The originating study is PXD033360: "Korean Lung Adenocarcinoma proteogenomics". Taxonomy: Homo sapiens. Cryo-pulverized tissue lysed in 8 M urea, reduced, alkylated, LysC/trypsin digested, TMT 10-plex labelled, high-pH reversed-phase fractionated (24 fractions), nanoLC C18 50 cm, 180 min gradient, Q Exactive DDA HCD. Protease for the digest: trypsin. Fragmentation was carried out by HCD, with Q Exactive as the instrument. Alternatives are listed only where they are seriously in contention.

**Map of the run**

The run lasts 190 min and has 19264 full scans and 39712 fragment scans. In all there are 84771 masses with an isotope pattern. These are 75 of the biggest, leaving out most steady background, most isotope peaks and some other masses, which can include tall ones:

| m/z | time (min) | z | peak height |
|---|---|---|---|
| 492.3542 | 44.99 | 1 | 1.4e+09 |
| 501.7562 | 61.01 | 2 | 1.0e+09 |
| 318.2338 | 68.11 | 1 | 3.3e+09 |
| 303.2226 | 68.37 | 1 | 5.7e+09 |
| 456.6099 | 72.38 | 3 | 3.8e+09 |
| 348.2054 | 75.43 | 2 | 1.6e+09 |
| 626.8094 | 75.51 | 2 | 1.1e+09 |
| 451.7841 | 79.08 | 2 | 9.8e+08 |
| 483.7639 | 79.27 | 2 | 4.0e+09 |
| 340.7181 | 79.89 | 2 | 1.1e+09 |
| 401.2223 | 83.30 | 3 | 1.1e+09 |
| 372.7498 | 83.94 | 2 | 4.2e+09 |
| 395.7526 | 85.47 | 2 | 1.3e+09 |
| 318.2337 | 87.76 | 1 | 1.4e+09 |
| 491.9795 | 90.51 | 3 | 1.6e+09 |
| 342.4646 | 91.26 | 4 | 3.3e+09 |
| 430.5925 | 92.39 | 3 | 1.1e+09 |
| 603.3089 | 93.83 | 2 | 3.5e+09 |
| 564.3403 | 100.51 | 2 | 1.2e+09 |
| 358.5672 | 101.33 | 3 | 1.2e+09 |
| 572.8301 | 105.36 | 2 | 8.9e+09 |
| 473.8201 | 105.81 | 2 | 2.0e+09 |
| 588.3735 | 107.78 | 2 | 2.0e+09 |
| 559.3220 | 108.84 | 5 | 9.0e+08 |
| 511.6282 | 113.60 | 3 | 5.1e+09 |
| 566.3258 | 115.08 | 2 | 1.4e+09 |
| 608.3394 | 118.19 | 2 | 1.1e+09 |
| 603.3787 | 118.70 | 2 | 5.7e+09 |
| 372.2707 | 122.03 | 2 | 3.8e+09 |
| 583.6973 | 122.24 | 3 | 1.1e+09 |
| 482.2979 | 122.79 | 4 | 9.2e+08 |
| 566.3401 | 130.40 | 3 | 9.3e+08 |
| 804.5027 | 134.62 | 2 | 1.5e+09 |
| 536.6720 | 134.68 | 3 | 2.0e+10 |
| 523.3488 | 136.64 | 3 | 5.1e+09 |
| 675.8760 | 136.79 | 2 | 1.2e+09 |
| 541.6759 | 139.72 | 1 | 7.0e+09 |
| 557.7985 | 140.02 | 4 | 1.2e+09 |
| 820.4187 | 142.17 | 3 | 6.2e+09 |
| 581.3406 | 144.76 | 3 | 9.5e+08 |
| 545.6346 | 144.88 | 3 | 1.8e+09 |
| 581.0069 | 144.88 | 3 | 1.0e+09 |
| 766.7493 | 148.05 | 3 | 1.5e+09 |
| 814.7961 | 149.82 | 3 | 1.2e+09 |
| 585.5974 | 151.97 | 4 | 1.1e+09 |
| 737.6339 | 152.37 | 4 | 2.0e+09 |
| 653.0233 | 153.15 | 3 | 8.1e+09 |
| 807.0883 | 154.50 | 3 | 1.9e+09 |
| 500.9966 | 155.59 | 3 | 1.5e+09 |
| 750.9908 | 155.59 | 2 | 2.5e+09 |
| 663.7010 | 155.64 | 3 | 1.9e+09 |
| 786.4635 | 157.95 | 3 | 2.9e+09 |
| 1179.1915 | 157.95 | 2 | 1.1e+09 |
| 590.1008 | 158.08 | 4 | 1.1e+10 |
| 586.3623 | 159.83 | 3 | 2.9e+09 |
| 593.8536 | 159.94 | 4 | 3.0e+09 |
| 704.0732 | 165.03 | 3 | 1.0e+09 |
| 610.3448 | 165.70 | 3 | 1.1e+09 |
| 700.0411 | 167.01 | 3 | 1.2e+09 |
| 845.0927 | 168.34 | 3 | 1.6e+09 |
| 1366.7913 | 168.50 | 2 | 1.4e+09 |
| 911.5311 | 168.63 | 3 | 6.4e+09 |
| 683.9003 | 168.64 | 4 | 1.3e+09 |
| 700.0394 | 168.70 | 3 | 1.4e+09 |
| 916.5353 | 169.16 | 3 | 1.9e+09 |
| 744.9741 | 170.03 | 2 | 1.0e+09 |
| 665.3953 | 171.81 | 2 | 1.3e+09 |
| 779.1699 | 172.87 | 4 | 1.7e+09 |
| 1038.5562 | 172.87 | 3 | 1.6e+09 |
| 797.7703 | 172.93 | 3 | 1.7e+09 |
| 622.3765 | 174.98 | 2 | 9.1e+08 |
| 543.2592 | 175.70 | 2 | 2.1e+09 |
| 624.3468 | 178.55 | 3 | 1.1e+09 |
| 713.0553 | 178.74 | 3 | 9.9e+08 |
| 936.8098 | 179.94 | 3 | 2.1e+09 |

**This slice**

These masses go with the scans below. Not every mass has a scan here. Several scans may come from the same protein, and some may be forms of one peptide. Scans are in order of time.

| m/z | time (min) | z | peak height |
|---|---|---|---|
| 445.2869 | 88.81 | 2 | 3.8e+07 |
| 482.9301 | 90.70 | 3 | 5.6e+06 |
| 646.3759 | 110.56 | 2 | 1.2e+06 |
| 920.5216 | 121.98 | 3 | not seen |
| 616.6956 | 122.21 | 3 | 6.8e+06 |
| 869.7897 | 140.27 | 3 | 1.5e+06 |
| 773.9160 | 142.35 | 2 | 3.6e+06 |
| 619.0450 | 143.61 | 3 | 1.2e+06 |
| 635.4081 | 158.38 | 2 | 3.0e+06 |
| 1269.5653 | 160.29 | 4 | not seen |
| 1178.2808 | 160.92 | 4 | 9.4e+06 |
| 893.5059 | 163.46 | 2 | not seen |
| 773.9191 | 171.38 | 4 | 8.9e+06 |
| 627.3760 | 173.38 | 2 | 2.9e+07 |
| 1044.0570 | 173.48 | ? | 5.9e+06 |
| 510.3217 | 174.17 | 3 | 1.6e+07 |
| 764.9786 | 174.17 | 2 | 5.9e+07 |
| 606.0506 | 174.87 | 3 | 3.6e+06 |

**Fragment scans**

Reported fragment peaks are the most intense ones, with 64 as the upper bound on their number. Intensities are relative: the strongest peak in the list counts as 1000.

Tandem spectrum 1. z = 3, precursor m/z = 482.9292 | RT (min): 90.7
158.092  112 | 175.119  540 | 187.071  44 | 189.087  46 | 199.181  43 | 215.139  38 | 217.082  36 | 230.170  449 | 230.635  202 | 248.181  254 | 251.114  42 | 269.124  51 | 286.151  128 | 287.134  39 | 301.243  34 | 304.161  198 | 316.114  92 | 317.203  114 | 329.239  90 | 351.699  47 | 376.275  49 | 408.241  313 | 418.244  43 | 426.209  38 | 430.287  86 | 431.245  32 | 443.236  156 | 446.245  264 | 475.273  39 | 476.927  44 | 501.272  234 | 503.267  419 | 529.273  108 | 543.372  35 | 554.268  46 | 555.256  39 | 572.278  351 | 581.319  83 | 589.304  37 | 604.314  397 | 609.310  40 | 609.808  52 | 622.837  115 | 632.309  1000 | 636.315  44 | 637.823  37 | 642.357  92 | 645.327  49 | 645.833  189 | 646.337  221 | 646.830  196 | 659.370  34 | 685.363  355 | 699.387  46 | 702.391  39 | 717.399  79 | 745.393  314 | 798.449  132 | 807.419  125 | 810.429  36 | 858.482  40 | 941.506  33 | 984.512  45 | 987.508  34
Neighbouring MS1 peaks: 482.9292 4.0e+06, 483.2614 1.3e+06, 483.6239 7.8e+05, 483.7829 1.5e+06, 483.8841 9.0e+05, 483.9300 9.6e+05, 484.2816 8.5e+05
Labelled peaks: b4 at 632.31; y1 at 175.12; whole tag at 230.17; b3 at 503.27; a4 at 604.31; y5-NH3 at 685.36; y4-NH3 at 572.28; b5 at 745.39; y6 2+ at 408.24; b2 at 446.25; y8 2+ at 501.27; y3 2+ at 230.64; y2 at 304.16; y3-NH3 at 443.24; y6-NH3 at 798.45; y2-H2O at 286.15; b1 at 317.20; y1-NH3 at 158.09; internal EGE at 316.11; a5 at 717.40; y5 2+ at 351.70; y8-NH3 at 984.51; internal EG at 187.07; precursor-H2O 3+ at 476.93; b6 at 858.48; y5 at 702.39; a3 at 475.27; y2-NH3 at 287.13; y4 at 589.30
Peptide: [TMT6plex]-SEGELLERER
How sure: 0.99
Other candidates: none close

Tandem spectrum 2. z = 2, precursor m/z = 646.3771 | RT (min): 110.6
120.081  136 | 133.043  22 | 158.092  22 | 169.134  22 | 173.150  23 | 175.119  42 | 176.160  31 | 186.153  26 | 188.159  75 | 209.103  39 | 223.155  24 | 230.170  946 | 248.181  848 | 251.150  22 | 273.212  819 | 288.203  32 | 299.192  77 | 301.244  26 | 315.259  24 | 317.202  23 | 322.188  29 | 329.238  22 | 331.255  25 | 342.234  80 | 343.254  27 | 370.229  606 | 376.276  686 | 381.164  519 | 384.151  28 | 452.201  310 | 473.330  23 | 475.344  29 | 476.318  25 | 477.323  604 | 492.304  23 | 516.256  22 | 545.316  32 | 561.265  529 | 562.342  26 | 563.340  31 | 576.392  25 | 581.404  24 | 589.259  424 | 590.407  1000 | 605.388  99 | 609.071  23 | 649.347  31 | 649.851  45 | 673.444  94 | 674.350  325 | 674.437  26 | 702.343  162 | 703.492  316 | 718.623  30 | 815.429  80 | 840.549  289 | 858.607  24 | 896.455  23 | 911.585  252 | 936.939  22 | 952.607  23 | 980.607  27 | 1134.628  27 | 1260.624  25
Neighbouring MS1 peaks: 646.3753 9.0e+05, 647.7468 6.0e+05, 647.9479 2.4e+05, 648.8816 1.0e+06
Labelled peaks: y3 at 590.41; whole tag at 230.17; y1 at 376.28; y2 at 477.32; a3 at 561.27; b1 at 381.16; b3 at 589.26; a4 at 674.35; y4 at 703.49; b2 at 452.20; y5 at 840.55; y6 at 911.59; b4 at 702.34; b5 at 815.43; internal AH at 209.10; internal AHI at 322.19; internal HI-CO at 223.16; internal HI at 251.15
Peptide: [TMT6plex]-C[Trioxidation]AHILTK[TMT6plex]
How sure: 0.90
Other candidates: none close

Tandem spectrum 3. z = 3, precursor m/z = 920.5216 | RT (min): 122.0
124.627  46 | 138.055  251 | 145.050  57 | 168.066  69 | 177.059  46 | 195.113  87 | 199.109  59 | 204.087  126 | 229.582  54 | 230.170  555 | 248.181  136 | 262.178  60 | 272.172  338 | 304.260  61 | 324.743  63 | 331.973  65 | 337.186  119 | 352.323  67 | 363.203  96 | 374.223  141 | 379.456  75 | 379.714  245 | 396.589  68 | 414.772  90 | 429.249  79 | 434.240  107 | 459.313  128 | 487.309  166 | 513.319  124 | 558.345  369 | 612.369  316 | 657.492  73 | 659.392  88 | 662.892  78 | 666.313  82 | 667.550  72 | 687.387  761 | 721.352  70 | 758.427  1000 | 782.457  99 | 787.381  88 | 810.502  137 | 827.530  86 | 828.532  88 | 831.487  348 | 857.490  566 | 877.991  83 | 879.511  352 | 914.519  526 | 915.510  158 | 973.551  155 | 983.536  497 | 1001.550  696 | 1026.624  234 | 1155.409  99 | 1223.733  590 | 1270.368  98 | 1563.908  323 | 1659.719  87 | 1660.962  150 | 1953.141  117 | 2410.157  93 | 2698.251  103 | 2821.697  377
Labelled peaks: b6 at 758.43; b5 at 687.39; b9 at 1001.55; y9 at 1223.73; b7 at 857.49; whole tag at 230.17; b8 at 914.52; b9-H2O at 983.54; b4 at 558.35; y15 2+ at 879.51; y13 at 1563.91; y9 2+ at 612.37; b3 at 487.31; a9 at 973.55; y14 at 1660.96; b2 at 374.22; y5-NH3 at 810.50; a3 at 459.31; y7 2+ at 513.32; internal PPAA at 337.19; internal PPPAA at 434.24; y13 2+ at 782.46; internal PPPA at 363.20; a5 at 659.39; y5 isotope at 828.53; internal PP at 195.11; y5 at 827.53; y10 2+ at 662.89; internal TP at 199.11
Peptide: [TMT6plex]-GSLAEAVGSPPPAATPTPTPPTRK[TMT6plex] via the M+1 peak
How sure: 0.99
Other candidates: none close

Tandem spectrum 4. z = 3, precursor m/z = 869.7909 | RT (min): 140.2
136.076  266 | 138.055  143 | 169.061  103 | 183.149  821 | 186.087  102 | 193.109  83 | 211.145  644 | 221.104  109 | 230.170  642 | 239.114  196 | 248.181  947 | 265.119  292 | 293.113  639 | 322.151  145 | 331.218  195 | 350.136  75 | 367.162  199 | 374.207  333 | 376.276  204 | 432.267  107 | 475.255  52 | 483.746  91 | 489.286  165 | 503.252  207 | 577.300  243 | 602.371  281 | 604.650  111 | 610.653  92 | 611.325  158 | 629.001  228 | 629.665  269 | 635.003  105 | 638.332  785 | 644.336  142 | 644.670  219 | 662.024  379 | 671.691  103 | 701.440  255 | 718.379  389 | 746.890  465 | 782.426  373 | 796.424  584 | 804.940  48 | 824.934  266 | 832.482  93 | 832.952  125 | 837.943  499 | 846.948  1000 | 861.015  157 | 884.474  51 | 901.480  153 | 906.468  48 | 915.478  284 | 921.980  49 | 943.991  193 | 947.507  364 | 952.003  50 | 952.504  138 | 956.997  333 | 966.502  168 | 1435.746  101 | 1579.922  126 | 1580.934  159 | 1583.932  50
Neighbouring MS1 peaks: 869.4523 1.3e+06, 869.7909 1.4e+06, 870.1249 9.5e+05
Labelled peaks: no assignments
Peptide: no peptide assigned

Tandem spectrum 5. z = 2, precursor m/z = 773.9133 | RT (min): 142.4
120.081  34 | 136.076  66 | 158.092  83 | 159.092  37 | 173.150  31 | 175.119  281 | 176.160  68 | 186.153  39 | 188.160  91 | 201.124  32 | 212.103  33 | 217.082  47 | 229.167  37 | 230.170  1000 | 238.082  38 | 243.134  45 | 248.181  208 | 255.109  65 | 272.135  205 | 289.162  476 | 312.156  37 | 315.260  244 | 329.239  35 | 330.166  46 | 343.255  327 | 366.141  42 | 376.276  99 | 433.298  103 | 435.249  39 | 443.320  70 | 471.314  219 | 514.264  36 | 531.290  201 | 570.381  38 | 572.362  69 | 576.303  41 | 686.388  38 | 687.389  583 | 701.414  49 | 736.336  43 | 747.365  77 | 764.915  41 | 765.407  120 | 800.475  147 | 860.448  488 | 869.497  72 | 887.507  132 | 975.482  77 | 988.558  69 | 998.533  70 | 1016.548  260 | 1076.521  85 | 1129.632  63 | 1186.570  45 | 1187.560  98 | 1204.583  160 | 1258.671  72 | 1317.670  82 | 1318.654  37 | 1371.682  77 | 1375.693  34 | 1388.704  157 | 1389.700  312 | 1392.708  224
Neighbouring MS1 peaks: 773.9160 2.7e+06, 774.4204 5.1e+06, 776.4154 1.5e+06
Labelled peaks: whole tag at 230.17; b4 at 687.39; y7 at 860.45; y2 at 289.16; b1 at 343.26; y1 at 175.12; b7 at 1016.55; a1 at 315.26; b2 at 471.31; y2-NH3 at 272.14; y4 at 531.29; y10 at 1204.58; b5 at 800.48; b6 at 887.51; precursor-NH3 2+ at 765.41; y10-NH3 at 1187.56; y9 at 1076.52; y1-NH3 at 158.09; y8 at 975.48; y6 at 747.37; b9 at 1258.67; b6-H2O at 869.50; a2 at 443.32; b7-H2O at 998.53; a7 at 988.56; b3 at 572.36; b8 at 1129.63; internal TD at 217.08; internal TDI at 330.17; y10-H2O at 1186.57; internal EL at 243.13; precursor-H2O 2+ at 764.92; internal TDI-H2O at 312.16; y4-NH3 at 514.26; internal IS at 201.12
Peptide: [TMT6plex]-LQTDISELENR
How sure: 0.90
Other candidates: none close

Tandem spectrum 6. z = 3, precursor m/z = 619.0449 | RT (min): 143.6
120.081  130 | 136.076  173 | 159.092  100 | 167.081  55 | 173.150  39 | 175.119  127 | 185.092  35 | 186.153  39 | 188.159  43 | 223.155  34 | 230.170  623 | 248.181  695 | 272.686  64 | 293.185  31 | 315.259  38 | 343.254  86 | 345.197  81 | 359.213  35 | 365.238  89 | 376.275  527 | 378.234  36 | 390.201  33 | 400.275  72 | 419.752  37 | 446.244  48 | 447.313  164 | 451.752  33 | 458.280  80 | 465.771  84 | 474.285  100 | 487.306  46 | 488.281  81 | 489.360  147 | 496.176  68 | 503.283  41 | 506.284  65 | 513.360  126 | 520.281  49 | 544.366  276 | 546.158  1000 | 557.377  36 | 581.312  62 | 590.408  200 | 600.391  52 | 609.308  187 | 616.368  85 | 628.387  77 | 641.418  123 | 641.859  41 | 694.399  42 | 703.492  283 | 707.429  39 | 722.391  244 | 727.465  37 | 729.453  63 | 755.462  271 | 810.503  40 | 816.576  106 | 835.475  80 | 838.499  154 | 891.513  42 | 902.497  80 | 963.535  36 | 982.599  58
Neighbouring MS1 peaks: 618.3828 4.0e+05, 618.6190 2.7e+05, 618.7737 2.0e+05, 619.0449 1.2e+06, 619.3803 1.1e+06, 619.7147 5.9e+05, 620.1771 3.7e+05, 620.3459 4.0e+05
Labelled peaks: whole tag at 230.17; y1 at 376.28; y4 at 703.49; b5 at 755.46; y3 at 590.41; b6-CH4SO at 838.50; y2 at 489.36; b3 at 513.36; b4 at 641.42; y5 at 816.58; b1 at 343.25; b6 at 902.50; b2 at 400.28; b7 2+ at 520.28; a1 at 315.26; a5 at 727.47
Peptide: [TMT6plex]-LGLQNM[Oxidation]HLLTLK[TMT6plex]
How sure: 0.99
Other candidates: none close

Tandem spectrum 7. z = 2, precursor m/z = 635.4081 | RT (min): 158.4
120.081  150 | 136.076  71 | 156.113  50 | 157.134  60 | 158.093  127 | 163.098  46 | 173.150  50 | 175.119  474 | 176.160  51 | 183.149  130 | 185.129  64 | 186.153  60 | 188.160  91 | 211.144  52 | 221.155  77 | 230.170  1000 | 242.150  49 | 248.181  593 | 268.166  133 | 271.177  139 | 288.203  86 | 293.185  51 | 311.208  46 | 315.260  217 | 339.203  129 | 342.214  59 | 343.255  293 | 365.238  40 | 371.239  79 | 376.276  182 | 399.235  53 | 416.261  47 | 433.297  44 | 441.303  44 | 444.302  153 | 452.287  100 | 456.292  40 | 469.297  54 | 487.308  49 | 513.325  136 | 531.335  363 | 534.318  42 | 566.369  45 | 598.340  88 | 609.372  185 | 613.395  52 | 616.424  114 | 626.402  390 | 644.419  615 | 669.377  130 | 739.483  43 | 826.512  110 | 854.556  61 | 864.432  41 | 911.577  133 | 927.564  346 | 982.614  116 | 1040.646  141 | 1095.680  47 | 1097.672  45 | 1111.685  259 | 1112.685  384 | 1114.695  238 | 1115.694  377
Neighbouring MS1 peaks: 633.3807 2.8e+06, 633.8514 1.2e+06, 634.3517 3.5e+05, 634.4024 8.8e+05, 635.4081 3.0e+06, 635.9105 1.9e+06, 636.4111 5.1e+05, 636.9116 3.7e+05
Labelled peaks: whole tag at 230.17; b4 at 644.42; y1 at 175.12; y6 at 626.40; b3 at 531.34; y9 at 927.56; b1 at 343.26; a1 at 315.26; y6-NH3 at 609.37; b2 at 444.30; y2-NH3 at 271.18; b3-H2O at 513.33; b7 at 911.58; internal PLG at 268.17; internal LP-CO at 183.15; internal PLGA at 339.20; y1-NH3 at 158.09; b8 at 982.61; a4 at 616.42; y8 at 826.51; internal PLGAL at 452.29; y2 at 288.20; internal AL at 185.13; b6 at 854.56; internal AL-CO at 157.13; y3-NH3 at 342.21; y4-NH3 at 399.24; internal LP at 211.14; internal LGA at 242.15; y4 at 416.26; y7 at 739.48
Peptide: [TMT6plex]-LTSLPLGALR
How sure: 0.99
Other candidates: none close

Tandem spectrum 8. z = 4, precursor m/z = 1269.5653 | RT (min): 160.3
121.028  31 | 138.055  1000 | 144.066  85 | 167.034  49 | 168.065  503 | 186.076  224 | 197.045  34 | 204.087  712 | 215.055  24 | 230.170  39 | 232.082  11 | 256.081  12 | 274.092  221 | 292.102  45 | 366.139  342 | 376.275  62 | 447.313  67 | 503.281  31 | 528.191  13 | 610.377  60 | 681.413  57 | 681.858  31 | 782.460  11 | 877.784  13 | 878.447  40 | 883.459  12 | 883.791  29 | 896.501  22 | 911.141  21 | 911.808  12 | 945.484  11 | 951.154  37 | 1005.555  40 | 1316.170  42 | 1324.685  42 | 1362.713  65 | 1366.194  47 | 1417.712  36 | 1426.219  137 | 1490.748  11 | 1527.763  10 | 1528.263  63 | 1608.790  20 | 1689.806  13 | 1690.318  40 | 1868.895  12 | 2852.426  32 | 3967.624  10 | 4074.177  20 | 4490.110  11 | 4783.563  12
Labelled peaks: HexNAc fragment oxonium at 138.06; HexNAc oxonium at 204.09; HexNAc-2H2O oxonium at 168.07; HexHexNAc oxonium at 366.14; HexNAc-H2O oxonium at 186.08; Y1 2+ at 1426.22; HexNAc fragment oxonium at 144.07; y2 at 447.31; b9 at 1362.71; y1 at 376.28; y3 at 610.38; y4 at 681.41; Y0 2+ at 1324.69; Y4 2+ isotope at 1690.32; b6 at 1005.56; whole tag at 230.17; Y1 3+ at 951.15; b6 2+ at 503.28; b9 2+ at 681.86; Y0 3+ isotope at 883.79; y6 at 896.50; Y3 2+ at 1608.79; Hex2HexNAc oxonium at 528.19; Y4 2+ at 1689.81; Y0 3+ at 883.46; y5 at 782.46; Y2 2+ at 1527.76
Peptide: [TMT6plex]-YELRVDLEDFENNTAYAK[TMT6plex] with an N-glycan of about 2426 Da, composition not settled, taking the precursor as the M+1 isotope peak
How sure: 0.90
Other candidates: none close

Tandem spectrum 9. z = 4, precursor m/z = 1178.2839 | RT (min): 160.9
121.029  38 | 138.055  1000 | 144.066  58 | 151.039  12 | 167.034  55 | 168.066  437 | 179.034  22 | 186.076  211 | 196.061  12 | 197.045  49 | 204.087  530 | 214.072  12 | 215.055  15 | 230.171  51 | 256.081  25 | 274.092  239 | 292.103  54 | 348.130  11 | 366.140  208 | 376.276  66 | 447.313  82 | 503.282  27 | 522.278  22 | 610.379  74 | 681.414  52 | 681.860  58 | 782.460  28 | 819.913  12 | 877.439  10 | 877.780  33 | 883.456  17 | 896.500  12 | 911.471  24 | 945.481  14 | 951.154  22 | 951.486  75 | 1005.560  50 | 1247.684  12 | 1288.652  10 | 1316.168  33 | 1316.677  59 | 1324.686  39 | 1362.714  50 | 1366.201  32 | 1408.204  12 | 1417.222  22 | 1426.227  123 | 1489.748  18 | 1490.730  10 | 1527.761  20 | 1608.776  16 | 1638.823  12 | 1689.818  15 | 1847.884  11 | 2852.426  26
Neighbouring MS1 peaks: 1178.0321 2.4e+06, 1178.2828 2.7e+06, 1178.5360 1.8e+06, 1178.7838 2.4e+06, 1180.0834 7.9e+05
Labelled peaks: HexNAc fragment oxonium at 138.06; HexNAc oxonium at 204.09; HexNAc-2H2O oxonium at 168.07; HexNAc-H2O oxonium at 186.08; HexHexNAc oxonium at 366.14; Y1 2+ at 1426.23; y2 at 447.31; y3 at 610.38; y1 at 376.28; HexNAc fragment oxonium at 144.07; b9 2+ at 681.86; y4 at 681.41; whole tag at 230.17; b6 at 1005.56; b9 at 1362.71; Y0 2+ at 1324.69; y5 at 782.46; b6 2+ at 503.28; Y1 3+ at 951.15; b2 at 522.28; Y2 2+ at 1527.76; Y0 3+ at 883.46; Y3 2+ at 1608.78; Y4 2+ at 1689.82; b11 at 1638.82; y6 at 896.50; b8 at 1247.68; b11 2+ at 819.91
Peptide: [TMT6plex]-YELRVDLEDFENNTAYAK[TMT6plex] carrying about 2061 Da of N-glycan of unsettled composition, taking the precursor as the M+1 isotope peak
How sure: 0.90
Other candidates: none close

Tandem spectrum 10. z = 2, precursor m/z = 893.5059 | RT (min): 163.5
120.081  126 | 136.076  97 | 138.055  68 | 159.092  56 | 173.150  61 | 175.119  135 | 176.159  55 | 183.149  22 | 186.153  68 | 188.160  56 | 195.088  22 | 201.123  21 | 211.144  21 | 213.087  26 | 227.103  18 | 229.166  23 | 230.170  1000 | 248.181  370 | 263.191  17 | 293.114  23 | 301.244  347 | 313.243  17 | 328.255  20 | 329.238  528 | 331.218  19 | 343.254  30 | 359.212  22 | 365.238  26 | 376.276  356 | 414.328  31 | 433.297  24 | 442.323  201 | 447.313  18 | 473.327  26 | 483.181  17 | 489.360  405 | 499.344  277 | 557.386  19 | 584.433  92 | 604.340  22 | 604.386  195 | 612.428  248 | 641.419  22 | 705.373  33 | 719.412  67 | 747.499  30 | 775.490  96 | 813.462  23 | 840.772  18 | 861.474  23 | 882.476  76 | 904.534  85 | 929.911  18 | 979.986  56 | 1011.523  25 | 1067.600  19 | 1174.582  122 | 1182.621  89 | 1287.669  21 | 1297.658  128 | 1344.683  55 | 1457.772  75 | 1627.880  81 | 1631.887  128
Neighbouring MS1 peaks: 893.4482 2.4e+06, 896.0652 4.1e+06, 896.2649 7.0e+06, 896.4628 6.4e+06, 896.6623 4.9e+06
Labelled peaks: whole tag at 230.17; b1 at 329.24; y2 at 489.36; y1 at 376.28; a1 at 301.24; b3 at 499.34; b4 at 612.43; b2 at 442.32; y3 at 604.39; b9 at 1297.66; y7 at 1174.58; imm(Y) at 136.08; b5 at 775.49; a4 at 584.43; b8 at 1182.62; b6 at 904.53; y5 at 882.48; y10 at 1457.77; y4 at 719.41; y9 at 1344.68; a2 at 414.33; a5 at 747.50; y6 at 1011.52; internal YE at 293.11; y8 at 1287.67; b7 at 1067.60
Peptide: [TMT6plex]-VLGLYEYDDLK[TMT6plex]
How sure: 0.99
Other candidates: none close

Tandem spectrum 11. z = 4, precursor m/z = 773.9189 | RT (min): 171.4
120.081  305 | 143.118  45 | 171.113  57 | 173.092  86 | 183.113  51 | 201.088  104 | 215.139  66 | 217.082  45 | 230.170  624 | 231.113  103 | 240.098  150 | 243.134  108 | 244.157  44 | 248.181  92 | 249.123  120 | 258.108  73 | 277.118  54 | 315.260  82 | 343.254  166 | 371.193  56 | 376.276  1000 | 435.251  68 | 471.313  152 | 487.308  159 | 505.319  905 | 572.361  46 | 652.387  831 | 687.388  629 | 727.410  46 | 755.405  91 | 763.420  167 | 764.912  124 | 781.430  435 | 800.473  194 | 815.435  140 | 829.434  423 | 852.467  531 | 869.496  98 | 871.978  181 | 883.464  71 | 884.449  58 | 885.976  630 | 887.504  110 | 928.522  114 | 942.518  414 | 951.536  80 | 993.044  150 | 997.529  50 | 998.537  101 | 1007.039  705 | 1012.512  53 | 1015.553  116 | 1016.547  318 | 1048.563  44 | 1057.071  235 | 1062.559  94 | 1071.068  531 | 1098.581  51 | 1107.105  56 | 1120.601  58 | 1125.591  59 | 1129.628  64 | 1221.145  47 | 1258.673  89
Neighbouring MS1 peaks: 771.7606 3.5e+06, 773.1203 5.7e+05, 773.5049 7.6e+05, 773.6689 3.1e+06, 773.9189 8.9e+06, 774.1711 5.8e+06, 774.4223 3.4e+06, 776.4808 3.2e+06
Labelled peaks: y1 at 376.28; y2 at 505.32; y3 at 652.39; b15 2+ at 1007.04; b13 2+ at 885.98; b4 at 687.39; whole tag at 230.17; y5 at 852.47; b16 2+ at 1071.07; y4 at 781.43; b12 2+ at 829.43; b14 2+ at 942.52; b7 at 1016.55; imm(F) at 120.08; b5 at 800.47; y4-H2O at 763.42; b1 at 343.25; y2-H2O at 487.31; b2 at 471.31; internal EQ-H2O at 240.10; b11 2+ at 764.91; internal EF-CO at 249.12; b6 at 887.50; internal EL at 243.13; internal AE at 201.09; b7-H2O at 998.54; b6-H2O at 869.50; y7-NH3 at 1062.56; b9 at 1258.67; internal AE-CO at 173.09; a1 at 315.26; y6 at 951.54; internal EQ at 258.11; internal EL-CO at 215.14; b8 at 1129.63; b17 2+ at 1120.60; internal VA at 171.11; internal LEQ at 371.19; internal EF at 277.12; b3 at 572.36; internal VA-CO at 143.12; internal TD at 217.08; y2-H2O 2+ at 244.16
Peptide: [TMT6plex]-LQTDISELENRELLEQVAEFEK[TMT6plex] via the M+1 peak
How sure: 0.99
Other candidates: none close

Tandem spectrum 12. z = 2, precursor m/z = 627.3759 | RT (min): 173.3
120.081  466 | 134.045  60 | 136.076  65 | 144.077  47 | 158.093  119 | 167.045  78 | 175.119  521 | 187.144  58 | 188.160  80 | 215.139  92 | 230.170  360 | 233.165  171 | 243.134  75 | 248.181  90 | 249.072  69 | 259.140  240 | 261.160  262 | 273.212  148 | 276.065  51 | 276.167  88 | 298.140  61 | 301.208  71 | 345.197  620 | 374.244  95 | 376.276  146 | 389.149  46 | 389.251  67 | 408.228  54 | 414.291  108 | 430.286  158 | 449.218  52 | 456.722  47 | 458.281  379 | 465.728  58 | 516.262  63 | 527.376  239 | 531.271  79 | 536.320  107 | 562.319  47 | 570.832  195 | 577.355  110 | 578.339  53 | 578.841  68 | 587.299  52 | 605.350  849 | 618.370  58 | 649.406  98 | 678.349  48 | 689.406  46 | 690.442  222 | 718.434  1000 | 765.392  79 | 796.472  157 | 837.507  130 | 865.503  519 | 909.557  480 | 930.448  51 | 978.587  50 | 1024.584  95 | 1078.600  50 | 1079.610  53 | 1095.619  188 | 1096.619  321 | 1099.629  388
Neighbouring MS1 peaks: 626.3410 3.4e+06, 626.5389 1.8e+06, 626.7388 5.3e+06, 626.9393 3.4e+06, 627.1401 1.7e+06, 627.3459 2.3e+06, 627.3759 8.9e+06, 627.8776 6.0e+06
Labelled peaks: b4 at 718.43; b3 at 605.35; b1 at 345.20; y1 at 175.12; b5 at 865.50; y7 at 909.56; imm(F) at 120.08; b2 at 458.28; whole tag at 230.17; internal IF at 261.16; y2-NH3 at 259.14; a4 at 690.44; internal IF-CO at 233.17; a2 at 430.29; y6 at 796.47; a5 at 837.51; y1-NH3 at 158.09; a3 at 577.36; y4 at 536.32; y5 at 649.41; internal IFL at 374.24; internal IT at 215.14; y2 at 276.17; y3 at 389.25; precursor-H2O 2+ at 618.37; internal IT-CO at 187.14; internal FLF at 408.23; b6 at 978.59
Peptide: [TMT6plex]-DIFLFITR
How sure: 0.99
Other candidates: none close

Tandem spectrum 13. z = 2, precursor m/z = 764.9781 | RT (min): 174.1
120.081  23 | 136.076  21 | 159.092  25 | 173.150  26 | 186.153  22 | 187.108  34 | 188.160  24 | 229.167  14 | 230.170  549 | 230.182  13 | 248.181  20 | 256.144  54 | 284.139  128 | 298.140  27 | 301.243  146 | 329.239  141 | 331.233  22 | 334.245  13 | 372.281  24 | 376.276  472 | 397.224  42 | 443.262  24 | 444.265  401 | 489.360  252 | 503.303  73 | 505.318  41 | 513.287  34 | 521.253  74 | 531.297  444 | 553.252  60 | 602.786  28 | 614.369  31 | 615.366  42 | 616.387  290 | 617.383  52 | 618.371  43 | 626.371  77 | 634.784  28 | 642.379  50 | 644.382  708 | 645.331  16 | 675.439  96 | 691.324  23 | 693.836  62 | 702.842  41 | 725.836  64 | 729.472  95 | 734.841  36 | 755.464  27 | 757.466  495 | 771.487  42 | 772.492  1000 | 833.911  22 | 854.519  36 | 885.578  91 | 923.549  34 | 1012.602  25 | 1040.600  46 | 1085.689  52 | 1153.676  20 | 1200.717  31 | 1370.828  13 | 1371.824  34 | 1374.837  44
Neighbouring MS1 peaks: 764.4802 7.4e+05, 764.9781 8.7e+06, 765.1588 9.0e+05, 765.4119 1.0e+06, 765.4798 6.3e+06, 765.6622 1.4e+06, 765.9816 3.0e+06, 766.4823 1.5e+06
Labelled peaks: y4 at 772.49; b4 at 644.38; whole tag at 230.17; b5 at 757.47; y1 at 376.28; b3 at 531.30; b2 at 444.27; a4 at 616.39; y2 at 489.36; a1 at 301.24; b1 at 329.24; internal PW at 284.14; y3 at 675.44; a5 at 729.47; y5 at 885.58; b4-H2O at 626.37; a3 at 503.30; internal PW-CO at 256.14; y7 at 1085.69; b7 at 1040.60; internal IPW at 397.22; b6 at 854.52; b3-H2O at 513.29; y8 at 1200.72; y4-NH3 at 755.46; imm(W) at 159.09; a7 at 1012.60; b8 at 1153.68
Peptide: [TMT6plex]-VDSLIPWIK[TMT6plex]
How sure: 0.99
Other candidates: none close

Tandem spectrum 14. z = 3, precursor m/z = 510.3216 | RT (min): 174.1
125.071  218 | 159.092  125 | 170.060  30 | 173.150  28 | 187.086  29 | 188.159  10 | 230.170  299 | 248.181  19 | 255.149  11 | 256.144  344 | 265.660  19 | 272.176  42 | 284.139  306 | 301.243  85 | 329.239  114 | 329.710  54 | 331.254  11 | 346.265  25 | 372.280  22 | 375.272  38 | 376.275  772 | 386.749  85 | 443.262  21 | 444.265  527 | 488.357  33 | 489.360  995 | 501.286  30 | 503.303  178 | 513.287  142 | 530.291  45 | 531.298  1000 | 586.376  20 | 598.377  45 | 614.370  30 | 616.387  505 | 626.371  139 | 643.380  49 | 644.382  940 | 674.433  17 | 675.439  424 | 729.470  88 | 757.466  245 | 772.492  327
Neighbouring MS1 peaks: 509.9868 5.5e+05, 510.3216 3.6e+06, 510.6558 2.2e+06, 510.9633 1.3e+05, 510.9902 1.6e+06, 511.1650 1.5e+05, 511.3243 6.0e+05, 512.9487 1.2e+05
The same neutral mass as scan 13, in a different charge state and at about the same time. The peaks in common include that scan's b2, b3, b4, b5, y1, y2, y3 and y4.
Labelled peaks: b3 at 531.30; y2 at 489.36; b4 at 644.38; y1 at 376.28; b2 at 444.27; a4 at 616.39; y3 at 675.44; internal PW-CO at 256.14; y4 at 772.49; internal PW at 284.14; whole tag at 230.17; b5 at 757.47; a3 at 503.30; b3-H2O at 513.29; b4-H2O at 626.37; imm(W) at 159.09; b1 at 329.24; a5 at 729.47; a1 at 301.24; y4 2+ at 386.75; y3-NH3 2+ at 329.71
Peptide: [TMT6plex]-VDSLIPWIK[TMT6plex]
How sure: 0.99
Other candidates: none close

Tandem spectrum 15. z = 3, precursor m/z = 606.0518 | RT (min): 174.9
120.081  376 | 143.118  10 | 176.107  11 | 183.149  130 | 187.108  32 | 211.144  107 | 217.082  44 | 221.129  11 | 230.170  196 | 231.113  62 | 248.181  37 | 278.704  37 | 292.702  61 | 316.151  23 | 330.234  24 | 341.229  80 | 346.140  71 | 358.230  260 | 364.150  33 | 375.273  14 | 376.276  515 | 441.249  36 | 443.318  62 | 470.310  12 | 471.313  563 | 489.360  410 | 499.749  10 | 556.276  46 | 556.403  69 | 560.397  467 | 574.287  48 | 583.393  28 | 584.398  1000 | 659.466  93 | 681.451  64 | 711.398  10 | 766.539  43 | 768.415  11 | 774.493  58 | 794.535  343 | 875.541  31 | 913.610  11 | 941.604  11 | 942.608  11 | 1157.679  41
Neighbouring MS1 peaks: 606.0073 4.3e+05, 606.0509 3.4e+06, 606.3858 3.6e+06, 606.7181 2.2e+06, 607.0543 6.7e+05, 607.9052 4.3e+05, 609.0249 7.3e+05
Labelled peaks: b3 at 584.40; b2 at 471.31; y1 at 376.28; y3 at 560.40; y2 at 489.36; imm(F) at 120.08; b5 at 794.54; b1 at 358.23; whole tag at 230.17; internal IP-CO at 183.15; internal IP at 211.14; y4 at 659.47; internal FTD-H2O at 346.14; a3 at 556.40; b4 at 681.45; a2 at 443.32; y5 at 774.49; internal PIFTD at 574.29; internal TD at 217.08; a5 at 766.54; b8 at 1157.68; internal FTD at 364.15; y6 at 875.54; y4 2+ at 330.23; internal TDV at 316.15; a6 at 913.61; b6 isotope at 942.61; b6 at 941.60
Peptide: [TMT6plex]-QLIPIFTDVALK[TMT6plex]
How sure: 0.99
Other candidates: none close

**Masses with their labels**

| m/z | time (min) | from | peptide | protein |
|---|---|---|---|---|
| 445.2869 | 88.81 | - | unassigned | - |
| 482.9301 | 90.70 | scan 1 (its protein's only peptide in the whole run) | [TMT6plex]-SEGELLERER | SH3PXD2B (rests on one peptide) |
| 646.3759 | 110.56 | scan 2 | [TMT6plex]-C[Trioxidation]AHILTK[TMT6plex] | COPG1 |
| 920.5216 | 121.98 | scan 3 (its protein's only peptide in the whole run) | [TMT6plex]-GSLAEAVGSPPPAATPTPTPPTRK[TMT6plex] via the M+1 peak | EPN1 (rests on one peptide) |
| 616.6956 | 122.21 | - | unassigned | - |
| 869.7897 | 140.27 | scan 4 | unassigned | - |
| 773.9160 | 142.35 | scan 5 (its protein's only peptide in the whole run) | [TMT6plex]-LQTDISELENR | LZTFL1 (rests on one peptide) |
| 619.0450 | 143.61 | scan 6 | [TMT6plex]-LGLQNM[Oxidation]HLLTLK[TMT6plex] | MFAP4 |
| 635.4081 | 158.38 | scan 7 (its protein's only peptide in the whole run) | [TMT6plex]-LTSLPLGALR | GP1BA (rests on one peptide) |
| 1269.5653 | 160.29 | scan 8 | [TMT6plex]-YELRVDLEDFENNTAYAK[TMT6plex] plus an N-glycan near 2426 Da; its composition is open, taking the precursor as the M+1 isotope peak | MFAP4 |
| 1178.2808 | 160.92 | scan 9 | [TMT6plex]-YELRVDLEDFENNTAYAK[TMT6plex], glycosylated (about 2061 Da of glycan, composition uncertain), taking the precursor as the M+1 isotope peak | MFAP4 |
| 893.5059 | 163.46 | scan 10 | [TMT6plex]-VLGLYEYDDLK[TMT6plex] | LAP3 |
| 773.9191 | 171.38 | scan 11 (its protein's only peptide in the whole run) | [TMT6plex]-LQTDISELENRELLEQVAEFEK[TMT6plex] via the M+1 peak | LZTFL1 (rests on one peptide) |
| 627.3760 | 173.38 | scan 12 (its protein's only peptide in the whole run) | [TMT6plex]-DIFLFITR | PDS5A (rests on one peptide) |
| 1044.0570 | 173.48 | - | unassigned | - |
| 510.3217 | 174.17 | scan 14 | [TMT6plex]-VDSLIPWIK[TMT6plex] | MACF1 |
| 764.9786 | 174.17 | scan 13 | [TMT6plex]-VDSLIPWIK[TMT6plex] | MACF1 |
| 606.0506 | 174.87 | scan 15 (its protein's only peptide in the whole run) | [TMT6plex]-QLIPIFTDVALK[TMT6plex] | GTF3C4 (rests on one peptide) |

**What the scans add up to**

- Scans 5 and 11: 2 peptides of Leucine zipper transcription factor-like protein 1 (LZTFL1, Q9NQ48). These scans cover residues 98-119 of its 299 residues.
- Scans 6, 8 and 9: 2 peptides of Microfibril-associated glycoprotein 4 (MFAP4, P55083). These scans cover residues 112-123 and 126-143 of its 255 residues.